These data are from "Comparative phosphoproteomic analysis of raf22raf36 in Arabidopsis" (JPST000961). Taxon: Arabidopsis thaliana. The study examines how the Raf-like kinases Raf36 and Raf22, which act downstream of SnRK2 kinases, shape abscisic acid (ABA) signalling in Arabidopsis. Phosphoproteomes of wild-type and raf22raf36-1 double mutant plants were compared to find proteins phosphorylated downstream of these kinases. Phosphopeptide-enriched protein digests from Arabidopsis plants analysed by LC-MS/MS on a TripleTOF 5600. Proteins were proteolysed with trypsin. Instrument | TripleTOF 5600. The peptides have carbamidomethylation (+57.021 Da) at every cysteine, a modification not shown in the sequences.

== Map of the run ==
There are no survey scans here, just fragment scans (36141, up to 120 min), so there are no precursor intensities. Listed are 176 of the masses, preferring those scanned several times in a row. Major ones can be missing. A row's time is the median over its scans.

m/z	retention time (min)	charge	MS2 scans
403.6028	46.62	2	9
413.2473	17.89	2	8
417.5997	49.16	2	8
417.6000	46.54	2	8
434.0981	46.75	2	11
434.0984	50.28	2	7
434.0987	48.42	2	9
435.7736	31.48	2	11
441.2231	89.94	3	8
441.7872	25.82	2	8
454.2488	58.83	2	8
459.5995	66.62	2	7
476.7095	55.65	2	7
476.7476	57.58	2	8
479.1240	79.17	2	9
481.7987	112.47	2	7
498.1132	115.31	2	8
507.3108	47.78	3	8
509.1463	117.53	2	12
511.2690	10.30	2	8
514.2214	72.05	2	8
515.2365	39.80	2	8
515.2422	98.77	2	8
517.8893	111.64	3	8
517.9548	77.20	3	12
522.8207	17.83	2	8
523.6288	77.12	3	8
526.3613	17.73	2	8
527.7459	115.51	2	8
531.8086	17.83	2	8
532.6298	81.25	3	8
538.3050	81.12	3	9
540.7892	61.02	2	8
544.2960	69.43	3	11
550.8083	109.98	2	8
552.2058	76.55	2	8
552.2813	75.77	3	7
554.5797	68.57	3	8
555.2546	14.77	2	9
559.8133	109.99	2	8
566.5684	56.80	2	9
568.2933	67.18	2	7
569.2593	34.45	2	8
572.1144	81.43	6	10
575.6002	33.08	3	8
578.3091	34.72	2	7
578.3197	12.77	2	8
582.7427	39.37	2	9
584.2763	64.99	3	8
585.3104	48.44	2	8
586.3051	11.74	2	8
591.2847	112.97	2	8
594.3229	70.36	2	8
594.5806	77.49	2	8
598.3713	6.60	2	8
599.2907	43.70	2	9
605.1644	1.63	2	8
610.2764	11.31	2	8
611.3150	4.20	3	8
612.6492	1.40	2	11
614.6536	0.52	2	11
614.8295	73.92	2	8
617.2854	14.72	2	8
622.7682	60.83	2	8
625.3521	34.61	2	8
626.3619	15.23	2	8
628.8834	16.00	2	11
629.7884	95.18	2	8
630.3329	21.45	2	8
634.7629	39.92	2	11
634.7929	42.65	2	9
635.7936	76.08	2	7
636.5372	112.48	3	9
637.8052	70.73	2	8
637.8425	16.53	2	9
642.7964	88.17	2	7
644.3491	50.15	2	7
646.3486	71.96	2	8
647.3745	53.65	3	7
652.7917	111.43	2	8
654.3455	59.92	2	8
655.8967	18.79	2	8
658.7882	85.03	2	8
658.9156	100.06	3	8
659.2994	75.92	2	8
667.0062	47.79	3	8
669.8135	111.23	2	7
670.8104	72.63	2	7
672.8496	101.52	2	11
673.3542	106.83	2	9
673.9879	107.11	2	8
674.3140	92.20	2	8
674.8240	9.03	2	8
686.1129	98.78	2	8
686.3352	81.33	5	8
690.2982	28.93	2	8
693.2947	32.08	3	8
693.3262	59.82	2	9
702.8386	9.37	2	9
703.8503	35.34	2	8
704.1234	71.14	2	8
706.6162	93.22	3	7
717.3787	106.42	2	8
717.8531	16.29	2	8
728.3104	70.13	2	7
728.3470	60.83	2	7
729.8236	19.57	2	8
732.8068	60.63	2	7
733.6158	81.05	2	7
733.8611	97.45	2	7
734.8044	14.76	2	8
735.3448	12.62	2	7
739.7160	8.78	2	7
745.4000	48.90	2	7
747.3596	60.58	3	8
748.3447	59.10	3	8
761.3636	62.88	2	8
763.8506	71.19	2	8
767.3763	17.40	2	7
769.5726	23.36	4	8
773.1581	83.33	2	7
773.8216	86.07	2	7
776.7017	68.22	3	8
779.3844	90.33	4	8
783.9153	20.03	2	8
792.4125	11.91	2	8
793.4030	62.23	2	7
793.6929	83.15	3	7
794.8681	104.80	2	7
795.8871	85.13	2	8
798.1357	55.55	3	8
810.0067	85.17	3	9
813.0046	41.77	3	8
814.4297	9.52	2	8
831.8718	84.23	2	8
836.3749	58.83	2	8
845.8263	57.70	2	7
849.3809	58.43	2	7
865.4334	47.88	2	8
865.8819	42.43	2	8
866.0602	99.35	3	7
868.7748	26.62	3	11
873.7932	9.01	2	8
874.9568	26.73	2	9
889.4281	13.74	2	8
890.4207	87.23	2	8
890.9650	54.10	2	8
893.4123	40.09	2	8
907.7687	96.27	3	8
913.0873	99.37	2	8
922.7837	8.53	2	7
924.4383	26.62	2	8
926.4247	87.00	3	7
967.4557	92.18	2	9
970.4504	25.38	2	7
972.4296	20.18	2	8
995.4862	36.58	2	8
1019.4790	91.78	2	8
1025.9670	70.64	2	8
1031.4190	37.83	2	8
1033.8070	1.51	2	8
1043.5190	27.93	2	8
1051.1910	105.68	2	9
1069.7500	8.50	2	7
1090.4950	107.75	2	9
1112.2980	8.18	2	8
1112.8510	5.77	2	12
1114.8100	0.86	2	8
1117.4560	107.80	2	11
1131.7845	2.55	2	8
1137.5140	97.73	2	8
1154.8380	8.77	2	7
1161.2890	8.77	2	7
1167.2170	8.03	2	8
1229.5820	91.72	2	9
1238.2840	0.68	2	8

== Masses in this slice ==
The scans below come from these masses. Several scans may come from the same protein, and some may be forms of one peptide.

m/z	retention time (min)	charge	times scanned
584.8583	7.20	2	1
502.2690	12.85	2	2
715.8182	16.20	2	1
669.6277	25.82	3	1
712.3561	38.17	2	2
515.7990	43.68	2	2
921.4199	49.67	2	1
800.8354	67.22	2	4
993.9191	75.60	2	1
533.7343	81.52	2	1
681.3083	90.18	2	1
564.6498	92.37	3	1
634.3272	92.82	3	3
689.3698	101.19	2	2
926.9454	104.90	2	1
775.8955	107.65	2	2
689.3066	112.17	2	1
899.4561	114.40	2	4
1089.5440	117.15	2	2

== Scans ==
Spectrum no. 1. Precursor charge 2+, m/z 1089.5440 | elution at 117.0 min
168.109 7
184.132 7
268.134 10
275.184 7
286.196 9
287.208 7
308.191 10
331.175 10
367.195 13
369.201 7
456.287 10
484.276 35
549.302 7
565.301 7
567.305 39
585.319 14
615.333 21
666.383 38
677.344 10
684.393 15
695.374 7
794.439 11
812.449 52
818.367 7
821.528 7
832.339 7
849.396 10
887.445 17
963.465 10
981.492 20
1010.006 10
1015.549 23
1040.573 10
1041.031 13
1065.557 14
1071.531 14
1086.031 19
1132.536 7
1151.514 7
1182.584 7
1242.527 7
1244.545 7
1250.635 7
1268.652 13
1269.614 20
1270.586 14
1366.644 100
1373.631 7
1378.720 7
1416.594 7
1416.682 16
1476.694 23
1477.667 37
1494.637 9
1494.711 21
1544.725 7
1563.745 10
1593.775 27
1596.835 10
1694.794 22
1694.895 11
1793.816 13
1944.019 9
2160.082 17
Top candidate: SPTVVTVQPSS(ph)PRFPISTPT - 0.80 / SPTVVTVQPS(ph)SPRFPISTPT - 0.10
The peaks do not settle the modification site.
Peak annotations, assuming the first: y(12) at 1366.644; b(8) at 812.449; b(6)-18 at 567.305; b(7)-18 at 666.383; y(13)-17 at 1477.667; b(5) at 484.276; y(14) at 1593.775; y(9) at 1015.549; y(13)-18 at 1476.694; y(15) at 1694.794; y(13) at 1494.711; y(6) at 615.333; b(18)^2+ at 981.492; b(16)^2+ at 887.445; b(13) at 1416.682; b(7) at 684.393; b(6) at 585.319; b(11)-98 at 1065.557; y(12)-98 at 1268.652; b(4)-18 at 367.195; b(8)-18 at 794.439; b(3)-18 at 268.134; p-98^2+ at 1040.573; b(14) at 1563.745; y(15)-98 at 1596.835

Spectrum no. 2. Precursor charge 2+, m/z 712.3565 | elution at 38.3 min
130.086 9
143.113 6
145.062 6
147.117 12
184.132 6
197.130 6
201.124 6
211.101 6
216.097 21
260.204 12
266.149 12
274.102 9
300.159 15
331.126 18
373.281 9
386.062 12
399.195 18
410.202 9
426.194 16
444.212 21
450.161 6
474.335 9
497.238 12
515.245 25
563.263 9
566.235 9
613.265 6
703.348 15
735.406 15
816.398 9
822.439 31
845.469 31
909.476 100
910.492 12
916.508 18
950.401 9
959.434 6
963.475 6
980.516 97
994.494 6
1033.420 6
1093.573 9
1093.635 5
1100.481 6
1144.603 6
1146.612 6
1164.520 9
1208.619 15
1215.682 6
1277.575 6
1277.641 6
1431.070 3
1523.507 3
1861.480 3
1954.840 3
Top candidate: GSADLASSNM(ox)TLLK - 0.99
Peak annotations: y(8) at 909.476; y(9) at 980.516; y(7) at 822.439; y(8)-64 at 845.469; b(6) at 515.245; b(3) at 216.097; b(5) at 444.212; y(9)-64 at 916.508; b(4) at 331.126; b(5)-18 at 426.194; y(11) at 1208.619; p-18^2+ at 703.348; y(6) at 735.406; b(6)-18 at 497.238; y(10) at 1093.573; y(1)-17 at 130.086; internal SAD at 274.102; y(3) at 373.281; y(4) at 474.335; b(10) at 950.401; b(12) at 1164.520; b(2) at 145.062; y(9)-17 at 963.475; b(11)-18 at 1033.420

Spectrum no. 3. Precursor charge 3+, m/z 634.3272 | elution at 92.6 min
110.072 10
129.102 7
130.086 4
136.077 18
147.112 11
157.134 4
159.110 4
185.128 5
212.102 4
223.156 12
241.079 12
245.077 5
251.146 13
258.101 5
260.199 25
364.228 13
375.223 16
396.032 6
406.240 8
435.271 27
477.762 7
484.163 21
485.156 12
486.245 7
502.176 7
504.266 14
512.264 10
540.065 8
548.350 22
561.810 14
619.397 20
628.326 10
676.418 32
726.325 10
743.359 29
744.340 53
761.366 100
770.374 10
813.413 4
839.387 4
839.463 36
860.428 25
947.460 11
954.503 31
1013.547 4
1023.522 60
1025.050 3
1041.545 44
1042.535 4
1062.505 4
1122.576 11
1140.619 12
Top candidate: ALLHLAGYDSVQEEDLK - 0.99
Peak annotations: y(6) at 761.366; b(10)-18 at 1023.522; y(6)-17 at 744.340; b(10) at 1041.545; b(8) at 839.463; b(7) at 676.418; b(9) at 954.503; y(6)-18 at 743.359; b(4) at 435.271; y(7) at 860.428; y(2) at 260.199; b(5) at 548.350; b(6) at 619.397; imm. Y at 136.077; y(3) at 375.223; y(4) at 504.266; b(11)-18^2+ at 561.810; b(11) at 1140.619; y(1) at 147.112; y(8) at 947.460; b(11)-18 at 1122.576; imm. H at 110.072; b(10)-18^2+ at 512.264; p-18^3+ at 628.326; y(1)-18 at 129.102; b(9)^2+ at 477.762; internal QEED at 502.176; b(2) at 185.128; internal ED at 245.077; y(1)-17 at 130.086; a(2) at 157.134; a(10) at 1013.547; y(9) at 1062.505

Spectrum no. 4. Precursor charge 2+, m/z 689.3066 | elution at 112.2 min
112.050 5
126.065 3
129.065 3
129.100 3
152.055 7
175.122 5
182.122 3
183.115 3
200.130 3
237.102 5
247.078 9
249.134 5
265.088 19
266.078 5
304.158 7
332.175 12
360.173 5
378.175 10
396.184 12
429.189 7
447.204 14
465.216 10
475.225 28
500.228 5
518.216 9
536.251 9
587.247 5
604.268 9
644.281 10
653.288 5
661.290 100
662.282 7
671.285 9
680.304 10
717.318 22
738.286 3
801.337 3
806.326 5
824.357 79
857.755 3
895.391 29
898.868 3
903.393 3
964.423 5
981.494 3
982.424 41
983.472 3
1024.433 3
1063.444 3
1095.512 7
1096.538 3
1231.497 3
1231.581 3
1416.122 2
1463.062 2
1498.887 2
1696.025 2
Top candidate: EH(ox)ISAYGEGNER - 0.75
Peak annotations: y(6) at 661.290; y(7) at 824.357; y(9) at 982.424; y(8) at 895.391; y(4) at 475.225; b(6) at 717.318; b(2)-18 at 265.088; b(3) at 396.184; p-18^2+ at 680.304; b(3)-18 at 378.175; b(4)-18 at 465.216; y(5) at 604.268; b(5)-18 at 536.251; y(2) at 304.158; y(10) at 1095.512; y(5)-17 at 587.247; y(9)-18 at 964.423; b(8) at 903.393

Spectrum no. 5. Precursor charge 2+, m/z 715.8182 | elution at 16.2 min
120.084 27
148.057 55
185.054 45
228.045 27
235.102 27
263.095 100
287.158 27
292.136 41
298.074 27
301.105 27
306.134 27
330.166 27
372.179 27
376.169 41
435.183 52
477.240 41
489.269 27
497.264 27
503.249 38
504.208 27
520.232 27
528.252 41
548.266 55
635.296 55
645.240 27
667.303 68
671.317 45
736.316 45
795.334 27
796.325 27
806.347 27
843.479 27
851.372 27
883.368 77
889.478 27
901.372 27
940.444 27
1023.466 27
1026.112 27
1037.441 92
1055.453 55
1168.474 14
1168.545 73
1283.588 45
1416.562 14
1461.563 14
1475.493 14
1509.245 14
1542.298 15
Top candidate: LESFASESGFLDE - 0.99
Peak annotations: b(10)-18 at 1037.441; y(8) at 883.368; b(11) at 1168.545; y(6) at 667.303; y(1) at 148.057; b(5) at 548.266; b(6) at 635.296; b(10) at 1055.453; internal ESFA at 435.183; b(12) at 1283.588; y(3) at 376.169; b(4) at 477.240; imm. F at 120.084; b(3) at 330.166; y(7) at 796.325; b(8) at 851.372

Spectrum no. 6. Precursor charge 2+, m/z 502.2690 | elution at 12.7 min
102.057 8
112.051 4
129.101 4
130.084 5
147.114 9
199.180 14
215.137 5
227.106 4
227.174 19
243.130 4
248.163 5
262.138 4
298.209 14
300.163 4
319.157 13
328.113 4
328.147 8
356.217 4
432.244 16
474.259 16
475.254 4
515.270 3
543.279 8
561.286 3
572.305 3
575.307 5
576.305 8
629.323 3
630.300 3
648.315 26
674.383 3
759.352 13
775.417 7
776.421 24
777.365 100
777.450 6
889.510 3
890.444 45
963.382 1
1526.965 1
Top candidate: ILESELGDK - 0.99
Peak annotations: y(7) at 777.365; y(8) at 890.444; y(6) at 648.315; b(2) at 227.174; y(4) at 432.244; a(2) at 199.180; y(3) at 319.157; y(7)-18 at 759.352; y(1) at 147.114; y(5)-18 at 543.279; y(1)-17 at 130.084; y(1)-18 at 129.101; y(2) at 262.138; b(3) at 356.217; y(5) at 561.286; y(6)-18 at 630.300

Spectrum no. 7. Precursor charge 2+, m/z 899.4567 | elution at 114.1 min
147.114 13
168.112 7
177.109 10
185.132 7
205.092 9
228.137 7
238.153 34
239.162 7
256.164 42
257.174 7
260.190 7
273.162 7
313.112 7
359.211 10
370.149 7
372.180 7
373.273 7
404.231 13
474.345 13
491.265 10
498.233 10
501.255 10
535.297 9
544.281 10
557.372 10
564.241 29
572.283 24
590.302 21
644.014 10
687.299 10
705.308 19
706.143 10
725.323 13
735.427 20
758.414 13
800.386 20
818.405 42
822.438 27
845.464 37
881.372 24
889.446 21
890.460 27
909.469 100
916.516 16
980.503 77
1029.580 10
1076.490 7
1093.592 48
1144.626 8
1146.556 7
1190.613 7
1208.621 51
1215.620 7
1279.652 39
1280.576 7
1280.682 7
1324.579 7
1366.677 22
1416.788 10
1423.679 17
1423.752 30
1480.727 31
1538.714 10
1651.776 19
Compared with scan 2, the neutral mass is about 374.20 Da heavier. The peaks in common include that scan's y(7), y(8), y(9), y(10) and y(11). Shifted by that mass: scan 2's b(3) to 590.302 (b(7) here), b(5) to 818.405 (b(9) here), b(6) to 889.446 (b(10) here), b(10) to 1324.579 (b(14) here), b(12) to 1538.714 (b(16) here).
Top candidate: GFLGGSADLASSNM(ox)TLLK - 0.99
Peak annotations: y(8) at 909.469; y(9) at 980.503; y(11) at 1208.621; y(10) at 1093.592; b(9) at 818.405; y(12) at 1279.652; y(15) at 1480.727; y(7) at 822.438; p-18^2+ at 890.460; b(7)-18 at 572.283; y(13) at 1366.677; b(7) at 590.302; b(10) at 889.446; b(9)-18 at 800.386; b(8) at 705.308; b(17) at 1651.776; y(1) at 147.114; b(6)-18 at 501.255; b(8)-18 at 687.299; b(16) at 1538.714; y(11)-64 at 1144.626; y(11)-18 at 1190.613; b(14) at 1324.579

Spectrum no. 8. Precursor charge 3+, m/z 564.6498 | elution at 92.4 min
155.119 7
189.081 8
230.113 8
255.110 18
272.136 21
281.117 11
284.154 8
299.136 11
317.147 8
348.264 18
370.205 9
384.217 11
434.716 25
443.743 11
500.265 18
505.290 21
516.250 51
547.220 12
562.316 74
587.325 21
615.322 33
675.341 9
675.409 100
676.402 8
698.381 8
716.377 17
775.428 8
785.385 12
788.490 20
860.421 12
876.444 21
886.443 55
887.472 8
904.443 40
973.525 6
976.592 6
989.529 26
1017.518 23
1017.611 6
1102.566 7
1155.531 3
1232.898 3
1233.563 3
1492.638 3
Top candidate: DRPFVTSTIIGATSVK - 0.99
Peak annotations: y(7) at 675.409; y(6) at 562.316; b(8)-18 at 886.443; b(4) at 516.250; b(8) at 904.443; b(5) at 615.322; b(9) at 1017.518; b(2) at 272.136; y(5) at 505.290; a(5) at 587.325; y(8) at 788.490; b(2)-17 at 255.110; b(9)-18^2+ at 500.265; b(6) at 716.377; b(7)-18 at 785.385; internal GAT at 230.113

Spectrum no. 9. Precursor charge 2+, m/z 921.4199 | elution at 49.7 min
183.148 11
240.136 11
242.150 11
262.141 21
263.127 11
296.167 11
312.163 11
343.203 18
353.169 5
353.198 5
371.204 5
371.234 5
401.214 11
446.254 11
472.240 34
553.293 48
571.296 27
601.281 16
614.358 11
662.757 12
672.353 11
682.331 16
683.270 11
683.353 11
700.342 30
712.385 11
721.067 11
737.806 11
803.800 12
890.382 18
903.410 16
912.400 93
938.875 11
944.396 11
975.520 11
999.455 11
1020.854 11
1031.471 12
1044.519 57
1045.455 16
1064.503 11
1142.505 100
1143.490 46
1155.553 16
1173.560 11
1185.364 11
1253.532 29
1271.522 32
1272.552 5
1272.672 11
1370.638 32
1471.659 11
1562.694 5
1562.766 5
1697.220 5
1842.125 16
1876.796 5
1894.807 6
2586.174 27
Top candidate: AAVETVEPTTDSS(ph)IVDK - 0.55 / AAVETVEPTTDS(ph)SIVDK - 0.35 / AAVETVEPTT(ph)DSSIVDK - 0.05
The peaks do not settle the modification site.
Peak annotations, assuming the first: y(10) at 1142.505; y(10)-98 at 1044.519; b(6)-18 at 553.293; b(5) at 472.240; y(11) at 1271.522; b(7) at 700.342; y(11)-18 at 1253.532; y(2) at 262.141; y(3)-18 at 343.203; b(7)-18 at 682.331; y(9) at 1045.455; b(3) at 242.150; a(7) at 672.353; y(8) at 944.396; y(11)-98 at 1173.560; y(13) at 1471.659; b(15)-18 at 1562.694

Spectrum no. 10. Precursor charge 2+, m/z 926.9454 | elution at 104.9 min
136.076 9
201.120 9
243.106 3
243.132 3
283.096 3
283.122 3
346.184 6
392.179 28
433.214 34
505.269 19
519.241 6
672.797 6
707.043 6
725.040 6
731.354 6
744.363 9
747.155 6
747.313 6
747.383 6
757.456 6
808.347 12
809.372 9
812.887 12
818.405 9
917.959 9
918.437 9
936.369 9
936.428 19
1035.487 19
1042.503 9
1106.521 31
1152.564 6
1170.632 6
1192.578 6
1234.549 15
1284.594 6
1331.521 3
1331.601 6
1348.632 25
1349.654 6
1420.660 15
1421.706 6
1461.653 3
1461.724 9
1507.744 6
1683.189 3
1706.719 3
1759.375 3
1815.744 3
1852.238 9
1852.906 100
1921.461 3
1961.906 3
Top candidate: DLYINQAVQM(ox)DISGNR - 0.99
Peak annotations: y(4) at 433.214; y(10) at 1106.521; b(3) at 392.179; y(12) at 1348.632; y(8) at 936.428; b(4) at 505.269; y(9) at 1035.487; b(12) at 1420.660; y(7) at 808.347; y(14)^2+ at 812.887; imm. Y at 136.076; a(2) at 201.120; y(7)-64 at 744.363; b(7) at 818.405; p-18^2+ at 917.959; p-17^2+ at 918.437; y(13) at 1461.724; y(3) at 346.184; y(13)^2+ at 731.354; b(10) at 1192.578; y(12)-17 at 1331.601

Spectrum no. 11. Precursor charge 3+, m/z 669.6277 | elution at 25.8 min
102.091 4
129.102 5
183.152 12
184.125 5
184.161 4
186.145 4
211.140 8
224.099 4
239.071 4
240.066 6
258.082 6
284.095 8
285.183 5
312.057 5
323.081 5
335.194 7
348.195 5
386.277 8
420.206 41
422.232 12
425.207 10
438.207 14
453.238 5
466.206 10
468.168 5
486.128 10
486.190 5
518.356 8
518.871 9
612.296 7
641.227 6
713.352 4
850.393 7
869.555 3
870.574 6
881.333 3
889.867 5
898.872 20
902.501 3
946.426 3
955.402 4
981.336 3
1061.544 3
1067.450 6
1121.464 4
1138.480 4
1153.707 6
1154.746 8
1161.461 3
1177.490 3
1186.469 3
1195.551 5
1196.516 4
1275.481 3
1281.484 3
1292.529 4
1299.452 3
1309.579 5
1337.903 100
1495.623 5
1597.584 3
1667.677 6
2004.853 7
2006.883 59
Top candidate: PIEGDWNGAGCHTNYSTK - 0.99
Peak annotations: y(16)^2+ at 898.872; a(2) at 183.152; b(2) at 211.140; y(3) at 335.194; y(5) at 612.296; y(7) at 850.393; y(9) at 1067.450; y(15) at 1667.677; y(1)-18 at 129.102; y(16)-18^2+ at 889.867; y(12) at 1309.579; y(13) at 1495.623; y(6) at 713.352; y(10)-17 at 1121.464; y(12)-17 at 1292.529; y(17)^2+ at 955.402; y(10) at 1138.480; y(11)-18 at 1177.490

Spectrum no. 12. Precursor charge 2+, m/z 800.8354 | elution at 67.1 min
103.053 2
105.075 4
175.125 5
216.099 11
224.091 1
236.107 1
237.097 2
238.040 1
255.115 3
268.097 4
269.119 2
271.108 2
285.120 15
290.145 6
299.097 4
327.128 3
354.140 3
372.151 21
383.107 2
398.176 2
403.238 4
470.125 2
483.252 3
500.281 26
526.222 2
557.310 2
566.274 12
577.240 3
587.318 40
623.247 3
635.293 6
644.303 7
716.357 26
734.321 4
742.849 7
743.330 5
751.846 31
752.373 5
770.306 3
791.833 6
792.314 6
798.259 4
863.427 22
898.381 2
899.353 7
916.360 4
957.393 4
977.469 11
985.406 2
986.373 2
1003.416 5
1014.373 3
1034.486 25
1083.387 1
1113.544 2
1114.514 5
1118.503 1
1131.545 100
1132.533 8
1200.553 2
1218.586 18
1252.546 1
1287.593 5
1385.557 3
Top candidate: TNS(ph)SPGNFESPLDR - 0.85 / TNSS(ph)PGNFESPLDR - 0.10
The peaks do not settle the modification site.
Peak annotations, assuming the first: y(10) at 1131.545; y(5) at 587.318; p-98^2+ at 751.846; y(4) at 500.281; y(6) at 716.357; y(9) at 1034.486; y(7) at 863.427; b(4)-98 at 372.151; y(11) at 1218.586; b(3)-98 at 285.120; y(10)^2+ at 566.274; b(2) at 216.099; y(8) at 977.469; y(12)-98^2+ at 644.303; p-17^2+ at 792.314; p-18^2+ at 791.833; y(2) at 290.145; y(10)-17 at 1114.514; b(10)-98 at 1003.416; y(12)-98 at 1287.593; b(9) at 1014.373; y(4)-17 at 483.252; y(12) at 1385.557; y(10)-18 at 1113.544; b(4) at 470.125; b(6)-98 at 526.222; y(11)-18 at 1200.553; b(10)-18 at 1083.387

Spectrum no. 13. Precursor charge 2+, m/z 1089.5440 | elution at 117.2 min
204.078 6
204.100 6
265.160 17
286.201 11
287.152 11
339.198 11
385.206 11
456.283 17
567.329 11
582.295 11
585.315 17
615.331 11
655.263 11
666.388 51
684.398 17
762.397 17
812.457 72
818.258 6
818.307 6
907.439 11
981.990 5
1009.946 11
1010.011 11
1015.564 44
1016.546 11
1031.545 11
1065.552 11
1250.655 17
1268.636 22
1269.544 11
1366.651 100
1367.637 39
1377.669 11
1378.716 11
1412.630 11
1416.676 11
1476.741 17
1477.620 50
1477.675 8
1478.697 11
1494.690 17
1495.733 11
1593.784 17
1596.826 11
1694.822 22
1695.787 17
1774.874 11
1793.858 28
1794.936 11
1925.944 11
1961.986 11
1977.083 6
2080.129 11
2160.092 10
Top candidate: SPTVVTVQPSS(ph)PRFPISTPT - 0.80 / SPTVVTVQPS(ph)SPRFPISTPT - 0.05
The peaks do not settle the modification site.
Peak annotations, assuming the first: y(12) at 1366.651; b(8) at 812.457; b(7)-18 at 666.388; y(9) at 1015.564; y(16) at 1793.858; y(15) at 1694.822; b(6) at 585.315; b(7) at 684.398; y(7) at 762.397; y(13) at 1494.690; y(14) at 1593.784; b(4) at 385.206; y(6) at 615.331; b(11)-98 at 1065.552; b(13) at 1416.676; y(15)-98 at 1596.826; b(18) at 1961.986; y(13)-17 at 1477.675

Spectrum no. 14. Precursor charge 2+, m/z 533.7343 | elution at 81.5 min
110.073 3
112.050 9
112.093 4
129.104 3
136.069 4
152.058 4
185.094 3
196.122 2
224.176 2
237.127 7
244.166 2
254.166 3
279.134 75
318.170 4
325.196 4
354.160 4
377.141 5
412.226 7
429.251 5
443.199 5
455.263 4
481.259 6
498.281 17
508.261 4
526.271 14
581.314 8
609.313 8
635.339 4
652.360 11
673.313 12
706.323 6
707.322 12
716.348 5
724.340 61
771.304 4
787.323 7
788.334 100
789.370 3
Top candidate: RPASNM(ox)DPY - 0.99
Peak annotations: b(7) at 788.334; y(2) at 279.134; b(7)-64 at 724.340; b(5) at 526.271; b(6) at 673.313; b(6)-64 at 609.313; b(4) at 412.226; b(8)^2+ at 443.199; b(3) at 325.196; b(5)-18 at 508.261; b(7)-17 at 771.304

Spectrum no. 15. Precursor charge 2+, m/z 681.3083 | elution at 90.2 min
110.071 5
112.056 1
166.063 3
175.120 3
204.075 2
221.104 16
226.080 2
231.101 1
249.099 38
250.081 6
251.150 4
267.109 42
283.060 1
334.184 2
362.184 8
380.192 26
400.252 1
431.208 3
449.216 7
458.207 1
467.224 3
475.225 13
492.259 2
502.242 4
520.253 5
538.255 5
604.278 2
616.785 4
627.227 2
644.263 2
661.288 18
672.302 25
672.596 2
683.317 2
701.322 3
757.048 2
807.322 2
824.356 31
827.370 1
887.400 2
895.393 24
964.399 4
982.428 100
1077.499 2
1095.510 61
Top candidate: EHISAYGEGNER - 0.99
Peak annotations: y(9) at 982.428; y(10) at 1095.510; b(2) at 267.109; b(2)-18 at 249.099; y(7) at 824.356; b(3) at 380.192; p-18^2+ at 672.302; y(8) at 895.393; y(6) at 661.288; y(4) at 475.225; b(3)-18 at 362.184; b(4)-18 at 449.216; imm. H at 110.071; b(5)-18 at 520.253; b(5) at 538.255; y(9)-18 at 964.399; internal HI at 251.150; y(11)^2+ at 616.785; b(4) at 467.224; b(6) at 701.322; y(1) at 175.120; y(5) at 604.278; y(10)-18 at 1077.499; y(7)-17 at 807.322; b(8) at 887.400; y(6)-17 at 644.263; b(6)-18 at 683.317; y(4)-17 at 458.207

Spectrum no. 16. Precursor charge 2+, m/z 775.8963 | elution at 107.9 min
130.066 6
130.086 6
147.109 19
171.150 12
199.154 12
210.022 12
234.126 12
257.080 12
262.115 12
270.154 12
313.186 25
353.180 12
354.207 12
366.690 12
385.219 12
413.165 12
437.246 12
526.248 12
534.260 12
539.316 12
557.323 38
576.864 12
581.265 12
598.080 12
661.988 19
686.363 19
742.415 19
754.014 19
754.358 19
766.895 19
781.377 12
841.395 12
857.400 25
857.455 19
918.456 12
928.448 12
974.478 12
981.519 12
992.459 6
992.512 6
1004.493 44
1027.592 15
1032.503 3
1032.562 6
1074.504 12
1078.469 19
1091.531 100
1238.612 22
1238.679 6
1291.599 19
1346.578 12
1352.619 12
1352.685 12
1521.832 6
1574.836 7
Top candidate: VVNFSFDGQPAELK - 0.90
Peak annotations: b(10) at 1091.531; y(9) at 1004.493; y(5) at 557.323; b(3) at 313.186; y(11) at 1238.612; y(7) at 742.415; p-18^2+ at 766.895; b(12) at 1291.599; a(2) at 171.150; y(5)-18 at 539.316; b(10)-17 at 1074.504; y(1)-17 at 130.086

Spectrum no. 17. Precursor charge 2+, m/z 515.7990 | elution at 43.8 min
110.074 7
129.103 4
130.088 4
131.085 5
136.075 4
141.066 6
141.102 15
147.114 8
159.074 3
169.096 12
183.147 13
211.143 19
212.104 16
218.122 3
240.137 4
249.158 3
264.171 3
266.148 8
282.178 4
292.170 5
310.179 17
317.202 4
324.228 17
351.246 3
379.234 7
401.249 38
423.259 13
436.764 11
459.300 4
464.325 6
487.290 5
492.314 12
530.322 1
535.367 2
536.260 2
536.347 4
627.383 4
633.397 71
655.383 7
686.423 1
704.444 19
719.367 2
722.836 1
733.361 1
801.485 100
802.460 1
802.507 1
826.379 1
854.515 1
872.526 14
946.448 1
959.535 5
Top candidate: ASAPAPLLYK - 0.99
Peak annotations: y(7) at 801.485; y(5) at 633.397; y(7)^2+ at 401.249; y(6) at 704.444; internal PL at 211.143; y(2) at 310.179; internal PLL at 324.228; b(3)-18 at 212.104; internal AP-28 at 141.102; y(8) at 872.526; y(3) at 423.259; internal AP at 169.096; y(8)^2+ at 436.764; internal PAP at 266.148; y(1) at 147.114; internal PAPL at 379.234; internal PAPLLY at 655.383; b(2)-18 at 141.066; internal PLLY at 487.290; y(5)^2+ at 317.202; y(1)-17 at 130.088; imm. Y at 136.075; y(1)-18 at 129.103; y(4) at 536.347; b(2) at 159.074

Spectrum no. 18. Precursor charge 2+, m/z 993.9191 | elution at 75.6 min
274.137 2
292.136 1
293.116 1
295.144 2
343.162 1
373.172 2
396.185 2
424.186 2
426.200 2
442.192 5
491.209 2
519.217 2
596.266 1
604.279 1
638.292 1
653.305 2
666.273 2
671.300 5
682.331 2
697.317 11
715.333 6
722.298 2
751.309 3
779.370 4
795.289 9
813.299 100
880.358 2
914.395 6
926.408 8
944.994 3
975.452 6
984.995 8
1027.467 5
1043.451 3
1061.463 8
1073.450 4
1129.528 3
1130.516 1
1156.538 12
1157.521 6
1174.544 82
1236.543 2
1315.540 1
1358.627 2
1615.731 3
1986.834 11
Top candidate: FFTPEEYFIPSSTS(ph)PGT - 0.80 / FFTPEEYFIPSS(ph)TSPGT - 0.10 / FFTPEEYFIPSST(ph)SPGT - 0.05
The peaks do not settle the modification site.
Peak annotations, assuming the first: y(8) at 813.299; b(9) at 1174.544; b(9)-18 at 1156.538; p at 1986.834; y(8)-18 at 795.289; b(8) at 1061.463; y(8)-98 at 715.333; b(7) at 914.395; y(10) at 1073.450; b(14)-98 at 1615.731; b(8)-18 at 1043.451; y(3) at 274.137; internal PSST at 373.172; b(3) at 396.185; internal PEEYF at 666.273; b(2) at 295.144; b(11) at 1358.627; b(5)-18 at 604.279; y(4)-98 at 343.162

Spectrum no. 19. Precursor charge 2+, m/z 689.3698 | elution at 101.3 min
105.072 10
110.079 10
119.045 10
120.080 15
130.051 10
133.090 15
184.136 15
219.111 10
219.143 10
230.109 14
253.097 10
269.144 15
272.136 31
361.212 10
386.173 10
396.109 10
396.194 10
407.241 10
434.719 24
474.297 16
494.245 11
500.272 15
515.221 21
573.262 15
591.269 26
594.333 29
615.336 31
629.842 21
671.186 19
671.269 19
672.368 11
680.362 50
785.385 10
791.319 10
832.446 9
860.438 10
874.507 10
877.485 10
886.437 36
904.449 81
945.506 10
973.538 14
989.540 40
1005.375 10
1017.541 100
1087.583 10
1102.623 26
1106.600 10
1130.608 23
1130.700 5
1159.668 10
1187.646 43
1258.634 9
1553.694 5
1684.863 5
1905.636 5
Against scan 8, this peptide measures about 314.20 Da lighter. Shared peaks include that scan's b(2), b(5) and b(8). Moved by the same mass: scan 8's y(7) to 361.212 (y(4) here), y(8) to 474.297 (y(5) here).
Top candidate: DRPFVTSTIIGAT - 0.99
Peak annotations: b(9) at 1017.541; b(8) at 904.449; p-18^2+ at 680.362; b(11) at 1187.646; a(9) at 989.540; b(8)-18 at 886.437; b(2) at 272.136; b(5) at 615.336; b(11)^2+ at 594.333; a(10) at 1102.623; b(10) at 1130.608; b(12)^2+ at 629.842; y(5) at 474.297; imm. F at 120.080; b(9)-18^2+ at 500.272; y(3)-18 at 230.109; y(4) at 361.212; b(7)-18 at 785.385; y(11) at 1106.600

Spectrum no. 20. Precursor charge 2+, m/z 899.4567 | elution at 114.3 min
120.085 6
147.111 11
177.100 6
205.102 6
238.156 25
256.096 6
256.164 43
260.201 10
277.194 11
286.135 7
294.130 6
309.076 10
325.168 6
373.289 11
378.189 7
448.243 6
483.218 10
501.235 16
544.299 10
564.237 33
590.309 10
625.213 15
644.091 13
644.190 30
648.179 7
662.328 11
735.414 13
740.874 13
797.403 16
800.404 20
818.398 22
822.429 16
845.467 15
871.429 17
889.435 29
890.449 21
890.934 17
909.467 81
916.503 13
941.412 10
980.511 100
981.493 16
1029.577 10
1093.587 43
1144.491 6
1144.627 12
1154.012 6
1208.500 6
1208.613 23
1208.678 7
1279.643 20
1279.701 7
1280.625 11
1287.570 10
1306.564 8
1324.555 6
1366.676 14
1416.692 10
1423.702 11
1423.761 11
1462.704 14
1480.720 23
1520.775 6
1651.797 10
Same precursor as scan 7 and at about the same time. Recurring here: scan 7's y(7), y(8), y(9), y(10), y(11), y(12), y(13) and y(15).
Top candidate: GFLGGSADLASSNM(ox)TLLK - 0.99
Peak annotations: y(9) at 980.511; y(8) at 909.467; y(10) at 1093.587; b(10) at 889.435; y(15) at 1480.720; y(11) at 1208.613; b(9) at 818.398; p-18^2+ at 890.449; y(12) at 1279.643; b(9)-18 at 800.404; b(10)-18 at 871.429; p-17^2+ at 890.934; y(7) at 822.429; b(6)-18 at 501.235; y(16)^2+ at 797.403; y(8)-64 at 845.467; y(13) at 1366.676; y(15)-18 at 1462.704; y(6) at 735.414; y(15)^2+ at 740.874; y(9)-64 at 916.503; y(14) at 1423.702; y(1) at 147.111; y(2) at 260.201; b(17) at 1651.797; b(14)-18 at 1306.564; a(2) at 177.100; b(14) at 1324.555

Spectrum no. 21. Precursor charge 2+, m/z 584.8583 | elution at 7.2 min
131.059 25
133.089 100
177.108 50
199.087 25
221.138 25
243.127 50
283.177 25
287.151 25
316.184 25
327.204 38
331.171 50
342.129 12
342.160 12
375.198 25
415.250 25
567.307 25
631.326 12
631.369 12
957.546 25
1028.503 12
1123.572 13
Top candidate: unknown

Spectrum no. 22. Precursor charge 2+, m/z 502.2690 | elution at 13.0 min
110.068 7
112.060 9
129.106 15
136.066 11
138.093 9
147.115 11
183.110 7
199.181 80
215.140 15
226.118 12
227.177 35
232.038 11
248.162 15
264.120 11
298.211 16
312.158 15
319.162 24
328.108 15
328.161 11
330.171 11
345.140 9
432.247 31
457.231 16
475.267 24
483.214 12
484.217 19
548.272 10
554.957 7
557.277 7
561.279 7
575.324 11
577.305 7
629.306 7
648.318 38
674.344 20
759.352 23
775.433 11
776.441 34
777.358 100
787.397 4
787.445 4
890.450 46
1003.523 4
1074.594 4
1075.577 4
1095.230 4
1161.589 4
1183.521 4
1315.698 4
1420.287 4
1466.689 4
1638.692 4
Same precursor as scan 6 and at about the same time. Recurring here: that scan's b(2), y(1), y(3), y(4), y(5), y(6), y(7) and y(8).
Top candidate: ILESELGDK - 0.99
Peak annotations: y(7) at 777.358; a(2) at 199.181; y(8) at 890.450; y(6) at 648.318; b(2) at 227.177; y(4) at 432.247; y(3) at 319.162; y(7)-18 at 759.352; y(1) at 147.115; y(5) at 561.279

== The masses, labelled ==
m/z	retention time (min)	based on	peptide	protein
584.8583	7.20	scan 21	unknown	-
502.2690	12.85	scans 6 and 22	ILESELGDK	GSTU20
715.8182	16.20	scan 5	LESFASESGFLDE	CLPT2
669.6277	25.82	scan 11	PIEGDWNGAGCHTNYSTK	GLN2
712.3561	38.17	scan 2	GSADLASSNM(ox)TLLK	TKL-1
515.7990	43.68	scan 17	ASAPAPLLYK	TKL-1
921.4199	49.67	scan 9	AAVETVEPTTDSS(ph)IVDK (site uncertain)	TKL-1
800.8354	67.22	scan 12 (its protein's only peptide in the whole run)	TNS(ph)SPGNFESPLDR (site uncertain)	TRS130 (rests on one peptide)
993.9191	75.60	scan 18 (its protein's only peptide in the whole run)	FFTPEEYFIPSSTS(ph)PGT (site uncertain)	ZDP (rests on one peptide)
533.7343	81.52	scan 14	RPASNM(ox)DPY	GLN2 (or a close relative)
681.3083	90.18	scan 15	EHISAYGEGNER	GLN2 (or a close relative)
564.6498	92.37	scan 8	DRPFVTSTIIGATSVK	F19P19.12
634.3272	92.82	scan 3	ALLHLAGYDSVQEEDLK	TKL-1
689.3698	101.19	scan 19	DRPFVTSTIIGAT	F19P19.12
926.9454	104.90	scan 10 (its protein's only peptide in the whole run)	DLYINQAVQM(ox)DISGNR	RPS7B (rests on one peptide)
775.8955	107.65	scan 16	VVNFSFDGQPAELK	ACO3
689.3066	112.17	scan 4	EH(ox)ISAYGEGNER (uncertain)	GLN2 (or a close relative), if the peptide is right
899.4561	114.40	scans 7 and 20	GFLGGSADLASSNM(ox)TLLK	TKL-1
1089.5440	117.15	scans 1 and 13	SPTVVTVQPSS(ph)PRFPISTPT (site uncertain)	hypothetical protein (A0A7G2DQ29)

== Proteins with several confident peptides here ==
- Scans 2, 3, 7, 9, 17 and 20: 5 peptides of Transketolase-1, chloroplastic (TKL-1, Q8RWV0). These scans cover residues 67-83, 150-166, 450-467 and 715-724 of its 741 residues.
- Scans 8 and 19: 2 peptides of F19P19.12 protein (F19P19.12, P93818). These scans cover residues 401-416 of its 453 residues.
- Scans 11, 14 and 15: 3 peptides of Glutamine synthetase, chloroplastic/mitochondrial (GLN2, Q43127). These scans cover residues 296-313, 337-348 and 391-399 of its 430 residues. 2 of the peptides could also come from a close relative. Scan 4 may belong here too.